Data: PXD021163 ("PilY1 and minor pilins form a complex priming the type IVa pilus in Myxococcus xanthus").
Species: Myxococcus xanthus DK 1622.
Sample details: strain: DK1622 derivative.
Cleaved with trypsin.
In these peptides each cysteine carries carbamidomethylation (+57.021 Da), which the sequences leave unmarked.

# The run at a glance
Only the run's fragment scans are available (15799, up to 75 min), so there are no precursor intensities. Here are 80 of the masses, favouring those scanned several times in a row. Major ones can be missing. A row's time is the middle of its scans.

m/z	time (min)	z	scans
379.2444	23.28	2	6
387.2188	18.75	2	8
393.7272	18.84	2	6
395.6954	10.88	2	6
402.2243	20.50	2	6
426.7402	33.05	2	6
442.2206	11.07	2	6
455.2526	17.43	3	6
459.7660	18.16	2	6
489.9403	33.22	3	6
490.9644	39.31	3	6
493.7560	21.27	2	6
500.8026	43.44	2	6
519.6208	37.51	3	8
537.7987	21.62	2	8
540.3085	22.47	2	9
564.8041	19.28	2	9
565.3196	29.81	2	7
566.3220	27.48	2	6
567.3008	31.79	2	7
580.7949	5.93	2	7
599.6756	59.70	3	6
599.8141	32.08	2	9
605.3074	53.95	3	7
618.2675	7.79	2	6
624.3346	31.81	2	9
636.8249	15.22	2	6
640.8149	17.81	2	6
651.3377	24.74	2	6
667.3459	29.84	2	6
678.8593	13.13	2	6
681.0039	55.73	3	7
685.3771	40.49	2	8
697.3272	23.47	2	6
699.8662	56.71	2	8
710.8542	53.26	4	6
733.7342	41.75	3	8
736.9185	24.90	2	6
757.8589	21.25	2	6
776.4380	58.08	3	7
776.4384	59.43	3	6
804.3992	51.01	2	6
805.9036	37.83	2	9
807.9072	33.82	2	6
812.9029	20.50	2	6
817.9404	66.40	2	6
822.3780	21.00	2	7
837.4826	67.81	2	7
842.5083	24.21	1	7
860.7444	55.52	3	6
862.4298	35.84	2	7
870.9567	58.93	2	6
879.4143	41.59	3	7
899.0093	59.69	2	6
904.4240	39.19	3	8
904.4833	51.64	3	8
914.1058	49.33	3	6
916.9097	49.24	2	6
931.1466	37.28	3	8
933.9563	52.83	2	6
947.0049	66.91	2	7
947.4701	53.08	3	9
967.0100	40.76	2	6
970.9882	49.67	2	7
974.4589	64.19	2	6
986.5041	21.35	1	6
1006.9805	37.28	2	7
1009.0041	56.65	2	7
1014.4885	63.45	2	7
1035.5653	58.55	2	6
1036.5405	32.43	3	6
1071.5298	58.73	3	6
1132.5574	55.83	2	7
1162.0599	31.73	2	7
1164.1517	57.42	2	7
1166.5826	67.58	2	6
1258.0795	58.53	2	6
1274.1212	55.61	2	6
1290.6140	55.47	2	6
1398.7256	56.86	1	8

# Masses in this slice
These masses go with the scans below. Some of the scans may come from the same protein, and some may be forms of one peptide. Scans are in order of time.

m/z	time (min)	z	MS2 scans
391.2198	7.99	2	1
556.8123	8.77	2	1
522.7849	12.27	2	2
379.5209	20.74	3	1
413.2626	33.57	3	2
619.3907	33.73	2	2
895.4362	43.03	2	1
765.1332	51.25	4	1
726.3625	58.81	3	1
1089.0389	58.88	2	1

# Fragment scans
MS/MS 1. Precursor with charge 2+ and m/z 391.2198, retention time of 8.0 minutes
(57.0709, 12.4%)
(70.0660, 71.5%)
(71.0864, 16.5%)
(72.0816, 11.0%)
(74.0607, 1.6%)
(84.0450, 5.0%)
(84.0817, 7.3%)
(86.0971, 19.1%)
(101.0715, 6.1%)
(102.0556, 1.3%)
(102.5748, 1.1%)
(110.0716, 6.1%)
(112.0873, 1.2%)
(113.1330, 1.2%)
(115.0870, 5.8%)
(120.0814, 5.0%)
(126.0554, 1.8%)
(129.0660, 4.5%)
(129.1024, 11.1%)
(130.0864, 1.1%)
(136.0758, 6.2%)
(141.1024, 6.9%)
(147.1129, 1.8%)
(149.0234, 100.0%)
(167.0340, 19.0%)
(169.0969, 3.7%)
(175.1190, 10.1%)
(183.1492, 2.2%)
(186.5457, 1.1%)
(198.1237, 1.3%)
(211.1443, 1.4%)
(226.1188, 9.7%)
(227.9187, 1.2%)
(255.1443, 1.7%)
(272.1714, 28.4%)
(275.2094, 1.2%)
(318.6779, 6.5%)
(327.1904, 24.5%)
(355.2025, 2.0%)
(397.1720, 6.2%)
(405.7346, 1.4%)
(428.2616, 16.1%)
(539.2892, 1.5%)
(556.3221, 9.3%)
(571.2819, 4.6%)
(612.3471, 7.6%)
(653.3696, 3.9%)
Likeliest peptide: GAPQGVPR
Assignment confidence: very strong, 99%
Close rivals: none
Peak identities: 70.0660 (P immonium), 272.1714 (y2), 327.1904 (y6^2+), 428.2616 (y4), 72.0816 (V immonium), 175.1190 (y1), 226.1188 (b3), 556.3221 (y5), 141.1024 (internal AP-CO), 318.6779 (y6-NH3^2+), 101.0715 (a2), 84.0450 (Q-NH3 immonium), 129.0660 (b2), 653.3696 (y6), 169.0969 (internal AP), 255.1443 (y2-NH3), 539.2892 (y5-NH3), 198.1237 (a3), 112.0873 (R-NH3 immonium)

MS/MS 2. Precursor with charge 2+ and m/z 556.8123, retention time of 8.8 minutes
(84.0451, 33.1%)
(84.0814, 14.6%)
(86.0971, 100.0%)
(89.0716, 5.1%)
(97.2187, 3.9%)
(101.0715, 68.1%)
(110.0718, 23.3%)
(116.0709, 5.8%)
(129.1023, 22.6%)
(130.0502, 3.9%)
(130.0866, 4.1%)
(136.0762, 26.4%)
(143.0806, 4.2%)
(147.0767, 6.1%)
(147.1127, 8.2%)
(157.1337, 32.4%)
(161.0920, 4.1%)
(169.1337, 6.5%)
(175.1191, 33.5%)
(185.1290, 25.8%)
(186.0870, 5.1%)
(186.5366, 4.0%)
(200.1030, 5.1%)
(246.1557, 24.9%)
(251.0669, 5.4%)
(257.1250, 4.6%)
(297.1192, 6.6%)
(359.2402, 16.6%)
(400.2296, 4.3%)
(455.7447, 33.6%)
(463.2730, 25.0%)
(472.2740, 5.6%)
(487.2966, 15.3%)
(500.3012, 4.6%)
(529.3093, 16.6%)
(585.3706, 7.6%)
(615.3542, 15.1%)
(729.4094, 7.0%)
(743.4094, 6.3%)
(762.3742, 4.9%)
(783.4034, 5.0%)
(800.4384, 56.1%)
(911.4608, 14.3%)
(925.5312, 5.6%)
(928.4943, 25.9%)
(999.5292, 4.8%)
Likeliest peptide: LAQGQQQLAR
Assignment confidence: very strong, 99%
Close rivals: none
Peak identities: 86.0971 (L/I immonium), 101.0715 (Q immonium), 800.4384 (y7), 175.1191 (y1), 84.0451 (Q-NH3 immonium), 157.1337 (a2), 928.4943 (y8), 185.1290 (b2), 246.1557 (y2), 359.2402 (y3), 487.2966 (y4), 615.3542 (y5), 911.4608 (y8-NH3), 743.4094 (y6), 200.1030 (internal AQ), 186.0870 (internal QG), 783.4034 (y7-NH3), 999.5292 (y9), 257.1250 (internal QQ)

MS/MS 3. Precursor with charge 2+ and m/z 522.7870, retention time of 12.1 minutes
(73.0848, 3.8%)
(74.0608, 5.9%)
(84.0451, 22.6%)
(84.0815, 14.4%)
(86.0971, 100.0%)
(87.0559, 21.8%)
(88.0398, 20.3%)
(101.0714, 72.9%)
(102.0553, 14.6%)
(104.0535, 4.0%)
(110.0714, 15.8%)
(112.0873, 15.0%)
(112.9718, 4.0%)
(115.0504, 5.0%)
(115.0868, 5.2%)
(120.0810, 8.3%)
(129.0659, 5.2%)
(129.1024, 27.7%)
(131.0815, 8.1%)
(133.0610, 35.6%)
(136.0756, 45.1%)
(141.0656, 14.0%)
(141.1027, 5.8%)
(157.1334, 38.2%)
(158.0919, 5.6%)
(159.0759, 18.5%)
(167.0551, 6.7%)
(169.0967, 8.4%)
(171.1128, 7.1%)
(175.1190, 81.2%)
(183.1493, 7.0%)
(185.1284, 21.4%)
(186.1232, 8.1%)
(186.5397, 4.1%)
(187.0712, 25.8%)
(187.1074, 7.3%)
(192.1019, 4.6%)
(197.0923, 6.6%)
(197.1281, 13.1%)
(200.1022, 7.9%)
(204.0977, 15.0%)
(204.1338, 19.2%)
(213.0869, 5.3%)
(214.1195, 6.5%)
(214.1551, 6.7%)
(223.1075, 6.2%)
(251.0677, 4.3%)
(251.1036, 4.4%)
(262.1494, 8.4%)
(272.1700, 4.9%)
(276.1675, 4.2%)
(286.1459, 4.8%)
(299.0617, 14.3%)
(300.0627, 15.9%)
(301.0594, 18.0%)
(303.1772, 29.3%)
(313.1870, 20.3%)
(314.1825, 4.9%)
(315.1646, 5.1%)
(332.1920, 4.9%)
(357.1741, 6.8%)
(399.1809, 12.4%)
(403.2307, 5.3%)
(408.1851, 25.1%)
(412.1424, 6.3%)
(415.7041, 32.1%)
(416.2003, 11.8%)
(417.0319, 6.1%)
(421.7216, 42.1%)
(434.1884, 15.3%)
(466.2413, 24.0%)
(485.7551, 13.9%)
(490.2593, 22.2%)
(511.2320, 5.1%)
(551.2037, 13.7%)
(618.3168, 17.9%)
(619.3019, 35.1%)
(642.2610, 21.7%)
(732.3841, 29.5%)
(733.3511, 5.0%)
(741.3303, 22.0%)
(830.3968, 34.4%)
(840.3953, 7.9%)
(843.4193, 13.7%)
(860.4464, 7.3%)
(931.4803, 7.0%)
Likeliest peptide: LAQLESAQGK
Assignment confidence: very strong, 99%
Close rivals: none
Peak identities: 86.0971 (L/I immonium), 101.0714 (Q immonium), 421.7216 (y8-H2O^2+), 157.1334 (a2), 619.3019 (y6), 732.3841 (y7), 129.1024 (y1-H2O), 466.2413 (y9^2+), 84.0451 (E-H2O immonium), 490.2593 (y5), 185.1284 (b2), 313.1870 (b3), 204.1338 (y2), 102.0553 (E immonium), 84.0815 (K-NH3 immonium), 843.4193 (y8-NH3), 186.1232 (y2-H2O), 860.4464 (y8), 187.1074 (y2-NH3), 931.4803 (y9), 403.2307 (y4), 315.1646 (y3-NH3), 332.1920 (y3), 314.1825 (y3-H2O)

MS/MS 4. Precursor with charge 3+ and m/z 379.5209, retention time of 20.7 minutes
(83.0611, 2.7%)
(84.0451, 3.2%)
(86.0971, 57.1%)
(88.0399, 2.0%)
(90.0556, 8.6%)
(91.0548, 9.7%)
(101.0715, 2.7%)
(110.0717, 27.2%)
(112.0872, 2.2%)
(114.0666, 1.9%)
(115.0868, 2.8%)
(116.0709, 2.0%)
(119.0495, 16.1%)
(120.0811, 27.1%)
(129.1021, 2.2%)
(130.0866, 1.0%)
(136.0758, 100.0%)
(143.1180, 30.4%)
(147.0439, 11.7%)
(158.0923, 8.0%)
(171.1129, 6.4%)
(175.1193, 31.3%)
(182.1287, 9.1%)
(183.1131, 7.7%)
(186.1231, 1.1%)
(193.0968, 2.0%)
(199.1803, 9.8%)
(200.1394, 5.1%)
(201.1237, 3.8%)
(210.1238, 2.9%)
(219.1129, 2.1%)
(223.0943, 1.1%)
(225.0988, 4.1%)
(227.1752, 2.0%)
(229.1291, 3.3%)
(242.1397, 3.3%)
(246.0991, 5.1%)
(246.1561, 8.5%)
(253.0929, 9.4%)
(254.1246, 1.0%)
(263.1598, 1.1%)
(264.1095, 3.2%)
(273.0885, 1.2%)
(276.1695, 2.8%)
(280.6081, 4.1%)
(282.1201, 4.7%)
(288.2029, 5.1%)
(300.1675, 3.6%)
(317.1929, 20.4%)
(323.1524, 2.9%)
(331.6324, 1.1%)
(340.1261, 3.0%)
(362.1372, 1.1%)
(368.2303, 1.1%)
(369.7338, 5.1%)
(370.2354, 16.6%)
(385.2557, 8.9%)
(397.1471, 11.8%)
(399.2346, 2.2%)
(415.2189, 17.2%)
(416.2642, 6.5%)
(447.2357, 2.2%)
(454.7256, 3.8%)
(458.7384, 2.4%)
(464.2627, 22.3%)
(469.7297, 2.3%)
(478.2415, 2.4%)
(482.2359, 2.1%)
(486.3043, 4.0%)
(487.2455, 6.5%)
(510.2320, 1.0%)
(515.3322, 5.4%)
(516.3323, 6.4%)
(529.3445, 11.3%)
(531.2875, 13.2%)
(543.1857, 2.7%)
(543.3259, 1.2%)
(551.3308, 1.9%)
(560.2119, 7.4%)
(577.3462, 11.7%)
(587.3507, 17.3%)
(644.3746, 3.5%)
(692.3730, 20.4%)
Likeliest peptide: YGSHDIFAAR
Assignment confidence: very strong, 99%
Close rivals: none
Peak identities: 136.0758 (Y immonium), 86.0971 (L/I immonium), 175.1193 (y1), 110.0717 (H immonium), 120.0811 (F immonium), 464.2627 (y4), 692.3730 (y6), 317.1929 (y3), 415.2189 (y7^2+), 397.1471 (internal GSHD), 577.3462 (y5), 253.0929 (internal HD), 246.1561 (y2), 158.0923 (y1-NH3), 560.2119 (b5), 487.2455 (y9^2+), 282.1201 (internal GSH), 280.6081 (b5^2+), 225.0988 (internal SH), 300.1675 (y3-NH3), 229.1291 (y2-NH3), 264.1095 (internal GSH-H2O), 340.1261 (internal SHD), 478.2415 (y9-H2O^2+), 458.7384 (y8^2+), 112.0872 (R-NH3 immonium), 447.2357 (y4-NH3), 219.1129 (internal FA), 88.0399 (D immonium), 193.0968 (a2), 223.0943 (b4^2+)

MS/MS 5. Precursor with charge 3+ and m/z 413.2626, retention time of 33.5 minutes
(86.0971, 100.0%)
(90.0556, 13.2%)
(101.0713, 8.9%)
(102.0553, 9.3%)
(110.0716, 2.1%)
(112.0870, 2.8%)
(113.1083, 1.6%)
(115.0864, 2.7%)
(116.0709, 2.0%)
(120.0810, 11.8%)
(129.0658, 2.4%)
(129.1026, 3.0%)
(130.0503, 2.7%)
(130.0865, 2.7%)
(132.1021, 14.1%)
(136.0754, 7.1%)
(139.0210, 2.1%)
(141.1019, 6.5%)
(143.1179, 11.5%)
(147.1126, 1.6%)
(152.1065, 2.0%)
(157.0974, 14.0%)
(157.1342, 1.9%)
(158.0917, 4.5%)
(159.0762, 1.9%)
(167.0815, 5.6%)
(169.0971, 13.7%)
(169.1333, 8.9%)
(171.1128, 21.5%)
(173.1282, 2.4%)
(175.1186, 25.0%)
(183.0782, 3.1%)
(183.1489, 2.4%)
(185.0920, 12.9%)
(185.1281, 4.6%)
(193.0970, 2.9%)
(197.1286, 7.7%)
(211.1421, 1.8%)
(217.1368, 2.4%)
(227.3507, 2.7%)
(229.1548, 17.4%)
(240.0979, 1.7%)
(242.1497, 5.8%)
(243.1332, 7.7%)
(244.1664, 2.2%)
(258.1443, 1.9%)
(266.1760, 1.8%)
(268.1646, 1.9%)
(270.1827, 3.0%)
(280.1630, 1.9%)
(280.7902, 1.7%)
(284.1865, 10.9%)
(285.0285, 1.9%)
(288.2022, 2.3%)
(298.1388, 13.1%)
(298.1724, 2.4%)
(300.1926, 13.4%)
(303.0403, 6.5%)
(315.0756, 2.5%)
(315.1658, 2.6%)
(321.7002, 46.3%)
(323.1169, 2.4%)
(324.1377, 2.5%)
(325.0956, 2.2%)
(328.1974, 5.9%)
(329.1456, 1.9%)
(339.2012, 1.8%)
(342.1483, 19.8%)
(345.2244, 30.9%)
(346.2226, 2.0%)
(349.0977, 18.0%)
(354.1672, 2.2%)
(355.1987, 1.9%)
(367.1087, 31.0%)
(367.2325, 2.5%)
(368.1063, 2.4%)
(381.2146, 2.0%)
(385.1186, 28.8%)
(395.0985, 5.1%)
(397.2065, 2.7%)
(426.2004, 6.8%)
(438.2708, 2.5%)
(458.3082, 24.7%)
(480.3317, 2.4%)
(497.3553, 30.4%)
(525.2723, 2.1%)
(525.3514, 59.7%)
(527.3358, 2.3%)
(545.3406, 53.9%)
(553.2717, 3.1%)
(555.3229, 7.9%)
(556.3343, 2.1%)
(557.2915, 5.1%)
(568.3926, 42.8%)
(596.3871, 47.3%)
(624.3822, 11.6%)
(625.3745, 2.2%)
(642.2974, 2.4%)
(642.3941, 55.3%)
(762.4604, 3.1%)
Likeliest peptide: RVVGLAPSIGIR
Assignment confidence: very strong, 99%
Close rivals: none
Peak identities: 86.0971 (L/I immonium), 525.3514 (b5), 642.3941 (y6), 545.3406 (y5), 596.3871 (b6), 321.7002 (y6^2+), 568.3926 (a6), 345.2244 (y3), 497.3553 (a5), 175.1186 (y1), 458.3082 (y4), 171.1128 (internal GL), 157.0974 (internal VG), 169.0971 (internal AP), 185.0920 (internal PS), 120.0810 (b2-NH3^2+), 624.3822 (y6-H2O), 143.1179 (internal GL-CO), 141.1019 (internal AP-CO), 328.1974 (y3-NH3), 242.1497 (internal GLA), 167.0815 (internal PS-H2O), 185.1281 (internal LA), 158.0917 (y1-NH3), 762.4604 (b8-H2O), 270.1827 (internal VGL), 129.1026 (internal VG-CO), 112.0870 (R-NH3 immonium), 288.2022 (y2), 157.1342 (internal LA-CO), 258.1443 (internal SIG), 355.1987 (internal PSIG), 339.2012 (internal GLAP)

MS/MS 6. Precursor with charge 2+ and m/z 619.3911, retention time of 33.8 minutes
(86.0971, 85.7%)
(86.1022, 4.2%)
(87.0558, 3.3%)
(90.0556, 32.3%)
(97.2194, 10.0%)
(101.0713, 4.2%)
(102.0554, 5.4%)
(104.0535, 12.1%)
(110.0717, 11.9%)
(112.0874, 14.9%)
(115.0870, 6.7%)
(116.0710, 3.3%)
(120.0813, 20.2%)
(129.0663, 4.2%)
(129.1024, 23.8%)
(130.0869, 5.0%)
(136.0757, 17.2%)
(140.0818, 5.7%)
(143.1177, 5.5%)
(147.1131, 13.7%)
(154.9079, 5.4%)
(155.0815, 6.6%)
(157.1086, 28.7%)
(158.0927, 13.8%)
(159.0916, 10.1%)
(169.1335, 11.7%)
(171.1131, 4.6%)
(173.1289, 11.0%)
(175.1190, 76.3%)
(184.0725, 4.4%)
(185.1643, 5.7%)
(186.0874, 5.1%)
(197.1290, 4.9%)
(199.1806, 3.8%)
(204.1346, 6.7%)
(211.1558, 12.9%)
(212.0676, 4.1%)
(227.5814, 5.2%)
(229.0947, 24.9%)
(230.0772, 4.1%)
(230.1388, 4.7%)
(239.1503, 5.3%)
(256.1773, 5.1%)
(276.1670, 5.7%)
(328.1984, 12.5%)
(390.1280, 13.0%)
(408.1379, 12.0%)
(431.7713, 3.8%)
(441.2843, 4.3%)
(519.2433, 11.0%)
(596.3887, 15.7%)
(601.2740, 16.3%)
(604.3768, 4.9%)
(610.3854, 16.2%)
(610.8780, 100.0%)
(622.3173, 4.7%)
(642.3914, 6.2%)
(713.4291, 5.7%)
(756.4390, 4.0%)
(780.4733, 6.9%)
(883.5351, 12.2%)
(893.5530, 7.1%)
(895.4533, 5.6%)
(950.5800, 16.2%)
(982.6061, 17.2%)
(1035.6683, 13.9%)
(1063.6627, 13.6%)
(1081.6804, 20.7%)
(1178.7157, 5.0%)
The same neutral mass as scan 5, at another charge and at about the same time. Shared peaks include scan 5's b6, y1 and y6.
Likeliest peptide: RVVGLAPSIGIR
Assignment confidence: very strong, 99%
Close rivals: none
Peak identities: 610.8780 (precursor-NH3^2+), 86.0971 (L/I immonium), 175.1190 (y1), 157.1086 (y1-H2O), 1081.6804 (y11), 982.6061 (y10), 950.5800 (b10), 610.3854 (precursor-H2O^2+), 596.3887 (b6), 112.0874 (R-NH3 immonium), 1035.6683 (a11), 158.0927 (y1-NH3), 1063.6627 (b11), 328.1984 (y3-NH3), 883.5351 (y9), 893.5530 (b9), 780.4733 (b8), 642.3914 (y6), 713.4291 (y7), 143.1177 (internal GL-CO), 239.1503 (b2-NH3), 256.1773 (b2), 171.1131 (internal GL), 441.2843 (y4-NH3)

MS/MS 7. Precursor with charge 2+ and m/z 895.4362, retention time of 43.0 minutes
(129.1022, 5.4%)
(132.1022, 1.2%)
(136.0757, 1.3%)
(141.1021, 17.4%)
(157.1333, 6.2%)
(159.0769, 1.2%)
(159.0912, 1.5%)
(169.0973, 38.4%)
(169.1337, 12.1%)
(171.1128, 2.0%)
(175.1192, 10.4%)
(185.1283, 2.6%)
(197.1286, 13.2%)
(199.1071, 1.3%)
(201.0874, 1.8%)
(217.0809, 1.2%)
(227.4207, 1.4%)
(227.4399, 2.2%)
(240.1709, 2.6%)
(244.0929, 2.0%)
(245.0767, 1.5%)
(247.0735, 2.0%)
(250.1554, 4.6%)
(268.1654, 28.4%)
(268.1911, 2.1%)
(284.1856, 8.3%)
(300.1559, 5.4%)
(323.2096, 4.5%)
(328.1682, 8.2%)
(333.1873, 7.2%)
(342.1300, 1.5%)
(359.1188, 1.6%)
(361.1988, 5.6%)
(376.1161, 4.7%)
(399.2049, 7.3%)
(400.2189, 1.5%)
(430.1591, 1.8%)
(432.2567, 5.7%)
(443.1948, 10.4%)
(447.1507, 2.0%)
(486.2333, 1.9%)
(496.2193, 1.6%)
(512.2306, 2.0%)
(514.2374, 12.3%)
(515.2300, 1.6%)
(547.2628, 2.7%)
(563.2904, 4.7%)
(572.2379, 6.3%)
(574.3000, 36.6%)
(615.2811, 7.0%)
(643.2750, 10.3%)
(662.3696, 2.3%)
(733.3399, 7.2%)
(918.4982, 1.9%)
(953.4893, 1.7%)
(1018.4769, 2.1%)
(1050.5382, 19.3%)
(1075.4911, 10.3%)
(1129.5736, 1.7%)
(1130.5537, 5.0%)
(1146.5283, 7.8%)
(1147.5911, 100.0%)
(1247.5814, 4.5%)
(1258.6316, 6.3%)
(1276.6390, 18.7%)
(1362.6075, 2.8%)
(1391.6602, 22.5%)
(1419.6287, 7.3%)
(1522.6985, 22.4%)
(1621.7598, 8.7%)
Likeliest peptide: APVMDEPPYQVMVGTR
Assignment confidence: very strong, 99%
Close rivals: none
Peak identities: 1147.5911 (y10), 169.0973 (b2), 574.3000 (y10^2+), 268.1654 (b3), 1391.6602 (y12), 1522.6985 (y13), 1050.5382 (y9), 1276.6390 (y11), 141.1021 (a2), 197.1286 (internal PV), 514.2374 (b5), 169.1337 (internal PV-CO), 175.1192 (y1), 443.1948 (internal PVMD), 643.2750 (b6), 1621.7598 (y14), 328.1682 (internal PVM), 399.2049 (b4), 333.1873 (y3), 615.2811 (a6), 1258.6316 (y11-H2O), 572.2379 (internal PVMDE), 432.2567 (y4), 1130.5537 (y10-NH3), 563.2904 (y5), 376.1161 (internal MDE), 250.1554 (b3-H2O), 240.1709 (a3), 662.3696 (y6), 247.0735 (internal MD), 486.2333 (internal PPYQ), 953.4893 (y8), 1129.5736 (y10-H2O), 496.2193 (b5-H2O), 342.1300 (internal DEP), 245.0767 (internal DE), 136.0757 (Y immonium), 217.0809 (internal DE-CO), 159.0769 (internal GT)

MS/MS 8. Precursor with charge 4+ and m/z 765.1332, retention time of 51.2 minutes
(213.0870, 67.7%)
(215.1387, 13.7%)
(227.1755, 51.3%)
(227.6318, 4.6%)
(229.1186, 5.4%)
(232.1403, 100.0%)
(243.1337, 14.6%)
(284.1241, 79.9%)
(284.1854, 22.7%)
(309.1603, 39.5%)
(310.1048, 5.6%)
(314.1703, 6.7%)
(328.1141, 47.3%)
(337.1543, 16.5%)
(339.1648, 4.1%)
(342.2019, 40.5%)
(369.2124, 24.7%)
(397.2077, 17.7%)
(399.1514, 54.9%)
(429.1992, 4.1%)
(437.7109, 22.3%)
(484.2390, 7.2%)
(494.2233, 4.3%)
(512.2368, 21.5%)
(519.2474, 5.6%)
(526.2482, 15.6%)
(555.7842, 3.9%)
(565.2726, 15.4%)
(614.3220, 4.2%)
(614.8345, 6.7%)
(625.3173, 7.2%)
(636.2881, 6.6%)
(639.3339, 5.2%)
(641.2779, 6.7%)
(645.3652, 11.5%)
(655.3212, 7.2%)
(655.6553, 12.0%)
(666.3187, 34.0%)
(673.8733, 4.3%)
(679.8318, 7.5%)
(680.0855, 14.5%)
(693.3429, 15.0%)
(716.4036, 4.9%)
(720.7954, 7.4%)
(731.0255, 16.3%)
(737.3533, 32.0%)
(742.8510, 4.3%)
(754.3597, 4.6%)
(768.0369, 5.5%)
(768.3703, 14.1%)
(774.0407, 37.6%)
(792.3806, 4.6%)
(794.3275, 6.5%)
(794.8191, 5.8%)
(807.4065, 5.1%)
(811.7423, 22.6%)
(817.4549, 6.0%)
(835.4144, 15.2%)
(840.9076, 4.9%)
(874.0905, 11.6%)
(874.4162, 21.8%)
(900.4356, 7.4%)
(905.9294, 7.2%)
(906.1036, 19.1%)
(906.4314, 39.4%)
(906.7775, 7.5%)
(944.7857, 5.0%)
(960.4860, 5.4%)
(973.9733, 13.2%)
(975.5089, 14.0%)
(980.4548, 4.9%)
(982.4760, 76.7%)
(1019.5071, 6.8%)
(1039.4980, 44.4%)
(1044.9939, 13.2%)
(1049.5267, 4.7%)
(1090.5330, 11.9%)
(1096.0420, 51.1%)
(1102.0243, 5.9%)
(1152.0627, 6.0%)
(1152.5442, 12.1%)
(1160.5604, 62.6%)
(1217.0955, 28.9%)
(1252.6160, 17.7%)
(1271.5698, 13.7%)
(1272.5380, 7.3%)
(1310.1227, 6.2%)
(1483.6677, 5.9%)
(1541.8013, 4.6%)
Likeliest peptide: LLDPDAIELNPNLRPDAYYHATAFDGR
Assignment confidence: very strong, 99%
Close rivals: none
Peak identities: 232.1403 (y2), 284.1241 (internal PDA), 982.4760 (y17^2+), 213.0870 (internal DP), 1160.5604 (y20^2+), 399.1514 (internal DPDA), 227.1755 (b2), 1096.0420 (y19^2+), 328.1141 (internal DPD), 1039.4980 (y18^2+), 342.2019 (b3), 906.4314 (y24^3+ isotope), 774.0407 (y20^3+), 666.3187 (y6), 737.3533 (y7), 1217.0955 (y21^2+), 811.7423 (y21^3+), 437.7109 (y8^2+), 874.4162 (y8), 906.1036 (y24^3+), 1252.6160 (y22^2+), 397.2077 (internal PDAI), 731.0255 (y19^3+), 526.2482 (internal PDAIE), 565.2726 (y5), 835.4144 (y22^3+), 693.3429 (y18^3+), 243.1337 (internal IE), 680.0855 (y24^4+ isotope), 1271.5698 (y11), 215.1387 (internal IE-CO), 973.9733 (y17-NH3^2+), 655.6553 (y17^3+ isotope), 679.8318 (y24^4+), 625.3173 (b6), 655.3212 (y17^3+), 314.1703 (internal AIE), 636.2881 (y11^2+), 1310.1227 (y23^2+), 1152.0627 (b20-H2O^2+), 1483.6677 (y13), 519.2474 (y9^2+), 229.1186 (internal LD), 639.3339 (internal PDAIEL), 429.1992 (y8-NH3^2+)

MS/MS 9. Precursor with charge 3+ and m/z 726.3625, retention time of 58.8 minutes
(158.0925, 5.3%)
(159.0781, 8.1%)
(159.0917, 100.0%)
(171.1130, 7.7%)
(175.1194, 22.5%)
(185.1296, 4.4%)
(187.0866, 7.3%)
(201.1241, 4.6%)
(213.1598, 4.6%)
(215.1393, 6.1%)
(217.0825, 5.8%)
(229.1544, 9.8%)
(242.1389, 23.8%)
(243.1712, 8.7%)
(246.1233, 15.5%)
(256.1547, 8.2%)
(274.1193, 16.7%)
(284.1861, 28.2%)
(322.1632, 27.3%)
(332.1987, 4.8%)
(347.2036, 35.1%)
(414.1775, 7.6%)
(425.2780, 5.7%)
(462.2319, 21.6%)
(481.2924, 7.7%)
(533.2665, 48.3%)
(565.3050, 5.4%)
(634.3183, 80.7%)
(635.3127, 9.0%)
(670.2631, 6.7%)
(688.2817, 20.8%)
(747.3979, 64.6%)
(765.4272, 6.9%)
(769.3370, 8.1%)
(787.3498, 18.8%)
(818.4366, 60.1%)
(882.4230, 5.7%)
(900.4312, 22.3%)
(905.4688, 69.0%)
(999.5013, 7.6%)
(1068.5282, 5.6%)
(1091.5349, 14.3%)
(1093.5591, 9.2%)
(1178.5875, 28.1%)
Likeliest peptide: VASEGDEVLVSWSALTADTAR
Assignment confidence: very strong, 99%
Close rivals: none
Peak identities: 159.0917 (W immonium), 634.3183 (y6), 905.4688 (y9), 747.3979 (y7), 818.4366 (y8), 533.2665 (y5), 347.2036 (y3), 1178.5875 (y11), 175.1194 (y1), 900.4312 (b9), 462.2319 (y4), 688.2817 (b7), 787.3498 (b8), 274.1193 (internal SW), 246.1233 (internal SW-CO), 769.3370 (b8-H2O), 159.0781 (internal AS), 171.1130 (b2), 999.5013 (b10), 670.2631 (b7-H2O), 215.1393 (internal LT), 217.0825 (internal SE), 882.4230 (b9-H2O), 1068.5282 (b11-H2O), 158.0925 (y1-NH3), 213.1598 (internal VL), 185.1296 (internal AL)

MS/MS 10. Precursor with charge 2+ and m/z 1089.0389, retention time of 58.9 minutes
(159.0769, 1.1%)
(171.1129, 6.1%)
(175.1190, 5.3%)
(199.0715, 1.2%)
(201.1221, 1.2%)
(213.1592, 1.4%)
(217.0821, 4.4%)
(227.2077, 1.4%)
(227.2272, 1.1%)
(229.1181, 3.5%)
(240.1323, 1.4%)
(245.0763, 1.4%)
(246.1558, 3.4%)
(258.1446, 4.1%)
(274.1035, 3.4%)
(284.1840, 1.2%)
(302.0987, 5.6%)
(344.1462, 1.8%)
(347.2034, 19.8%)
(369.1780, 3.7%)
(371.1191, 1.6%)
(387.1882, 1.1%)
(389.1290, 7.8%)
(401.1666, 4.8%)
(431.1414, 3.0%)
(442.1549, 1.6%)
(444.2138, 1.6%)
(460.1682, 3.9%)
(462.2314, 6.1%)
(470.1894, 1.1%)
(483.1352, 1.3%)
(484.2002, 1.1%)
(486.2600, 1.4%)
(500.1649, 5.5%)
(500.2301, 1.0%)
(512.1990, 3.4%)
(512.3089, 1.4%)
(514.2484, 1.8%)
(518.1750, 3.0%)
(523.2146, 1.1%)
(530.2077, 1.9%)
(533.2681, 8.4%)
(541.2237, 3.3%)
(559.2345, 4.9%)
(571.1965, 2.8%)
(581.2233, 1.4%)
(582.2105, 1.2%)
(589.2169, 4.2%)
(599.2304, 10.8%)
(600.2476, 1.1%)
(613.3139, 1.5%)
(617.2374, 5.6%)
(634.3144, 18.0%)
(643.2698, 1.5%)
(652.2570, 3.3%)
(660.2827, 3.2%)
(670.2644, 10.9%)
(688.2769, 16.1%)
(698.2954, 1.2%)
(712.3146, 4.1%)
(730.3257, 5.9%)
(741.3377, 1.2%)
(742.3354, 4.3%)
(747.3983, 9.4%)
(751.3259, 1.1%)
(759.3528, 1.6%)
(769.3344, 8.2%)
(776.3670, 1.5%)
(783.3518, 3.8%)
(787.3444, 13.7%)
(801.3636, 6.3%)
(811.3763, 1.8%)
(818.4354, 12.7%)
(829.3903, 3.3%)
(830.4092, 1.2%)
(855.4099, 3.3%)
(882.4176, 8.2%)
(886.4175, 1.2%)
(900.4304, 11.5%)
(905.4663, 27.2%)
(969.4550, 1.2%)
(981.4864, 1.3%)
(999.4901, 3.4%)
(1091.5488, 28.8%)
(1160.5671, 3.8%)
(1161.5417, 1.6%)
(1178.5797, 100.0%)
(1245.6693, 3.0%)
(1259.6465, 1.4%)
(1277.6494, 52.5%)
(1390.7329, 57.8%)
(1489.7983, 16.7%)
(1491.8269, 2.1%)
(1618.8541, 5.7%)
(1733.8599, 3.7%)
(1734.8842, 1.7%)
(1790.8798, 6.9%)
Same neutral mass as scan 9, at another charge and at about the same time. Shared peaks include that scan's y3, y4, y5, y6, y7, y8, y9 and y11.
Likeliest peptide: VASEGDEVLVSWSALTADTAR
Assignment confidence: very strong, 99%
Close rivals: none
Peak identities: 1178.5797 (y11), 1390.7329 (y13), 1277.6494 (y12), 1091.5488 (y10), 905.4663 (y9), 347.2034 (y3), 634.3144 (y6), 1489.7983 (y14), 688.2769 (b7), 787.3444 (b8), 818.4354 (y8), 900.4304 (b9), 670.2644 (b7-H2O), 747.3983 (y7), 533.2681 (y5), 882.4176 (b9-H2O), 769.3344 (b8-H2O), 389.1290 (internal SEGD), 1790.8798 (y17), 462.2314 (y4), 171.1129 (b2), 1618.8541 (y15), 302.0987 (internal EGD), 175.1190 (y1), 559.2345 (b6), 401.1666 (internal GDEV), 217.0821 (internal SE), 258.1446 (b3), 1160.5671 (y11-H2O), 369.1780 (b4-H2O), 1733.8599 (y16), 229.1181 (internal EV), 274.1035 (internal SEG), 246.1558 (y2), 999.4901 (b10), 541.2237 (b6-H2O), 660.2827 (a7), 431.1414 (internal EGDE), 344.1462 (internal DEV), 759.3528 (a8), 1161.5417 (y11-NH3), 245.0763 (internal DE), 213.1592 (internal VL), 240.1323 (b3-H2O), 1259.6465 (y12-H2O), 981.4864 (b10-H2O), 201.1221 (internal EV-CO), 199.0715 (internal SE-H2O), 387.1882 (b4), 159.0769 (internal AS)

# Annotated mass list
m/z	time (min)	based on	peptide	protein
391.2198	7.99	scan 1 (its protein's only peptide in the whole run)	GAPQGVPR	Ser/Thr protein phosphatase family protein (Q1DF88) (rests on one peptide)
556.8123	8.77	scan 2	LAQGQQQLAR	Adventurous gliding motility protein (Q1D897)
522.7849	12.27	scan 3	LAQLESAQGK	Adventurous gliding motility protein (Q1D897)
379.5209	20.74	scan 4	YGSHDIFAAR	Uncharacterized protein (Q1D1D5)
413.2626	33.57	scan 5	RVVGLAPSIGIR	Outer membrane protein beta-barrel domain-containing protein (Q1D9I7)
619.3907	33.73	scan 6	RVVGLAPSIGIR	Outer membrane protein beta-barrel domain-containing protein (Q1D9I7)
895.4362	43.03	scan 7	APVMDEPPYQVMVGTR	Uncharacterized protein (Q1D1D5)
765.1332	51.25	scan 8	LLDPDAIELNPNLRPDAYYHATAFDGR	Uncharacterized protein (Q1D1D5)
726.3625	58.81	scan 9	VASEGDEVLVSWSALTADTAR	Uncharacterized protein (Q1D1D5)
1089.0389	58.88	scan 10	VASEGDEVLVSWSALTADTAR	Uncharacterized protein (Q1D1D5)

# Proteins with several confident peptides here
- Scans 2 and 3: 2 peptides of Adventurous gliding motility protein (MXAN_2915, Q1D897). These scans cover residues 376-385 and 908-917 of its 946 residues.
- Scans 4, 7, 8, 9 and 10: 4 peptides of Uncharacterized protein (MXAN_5391, Q1D1D5). These scans cover residues 99-125, 240-249, 329-349 and 397-412 of its 437 residues.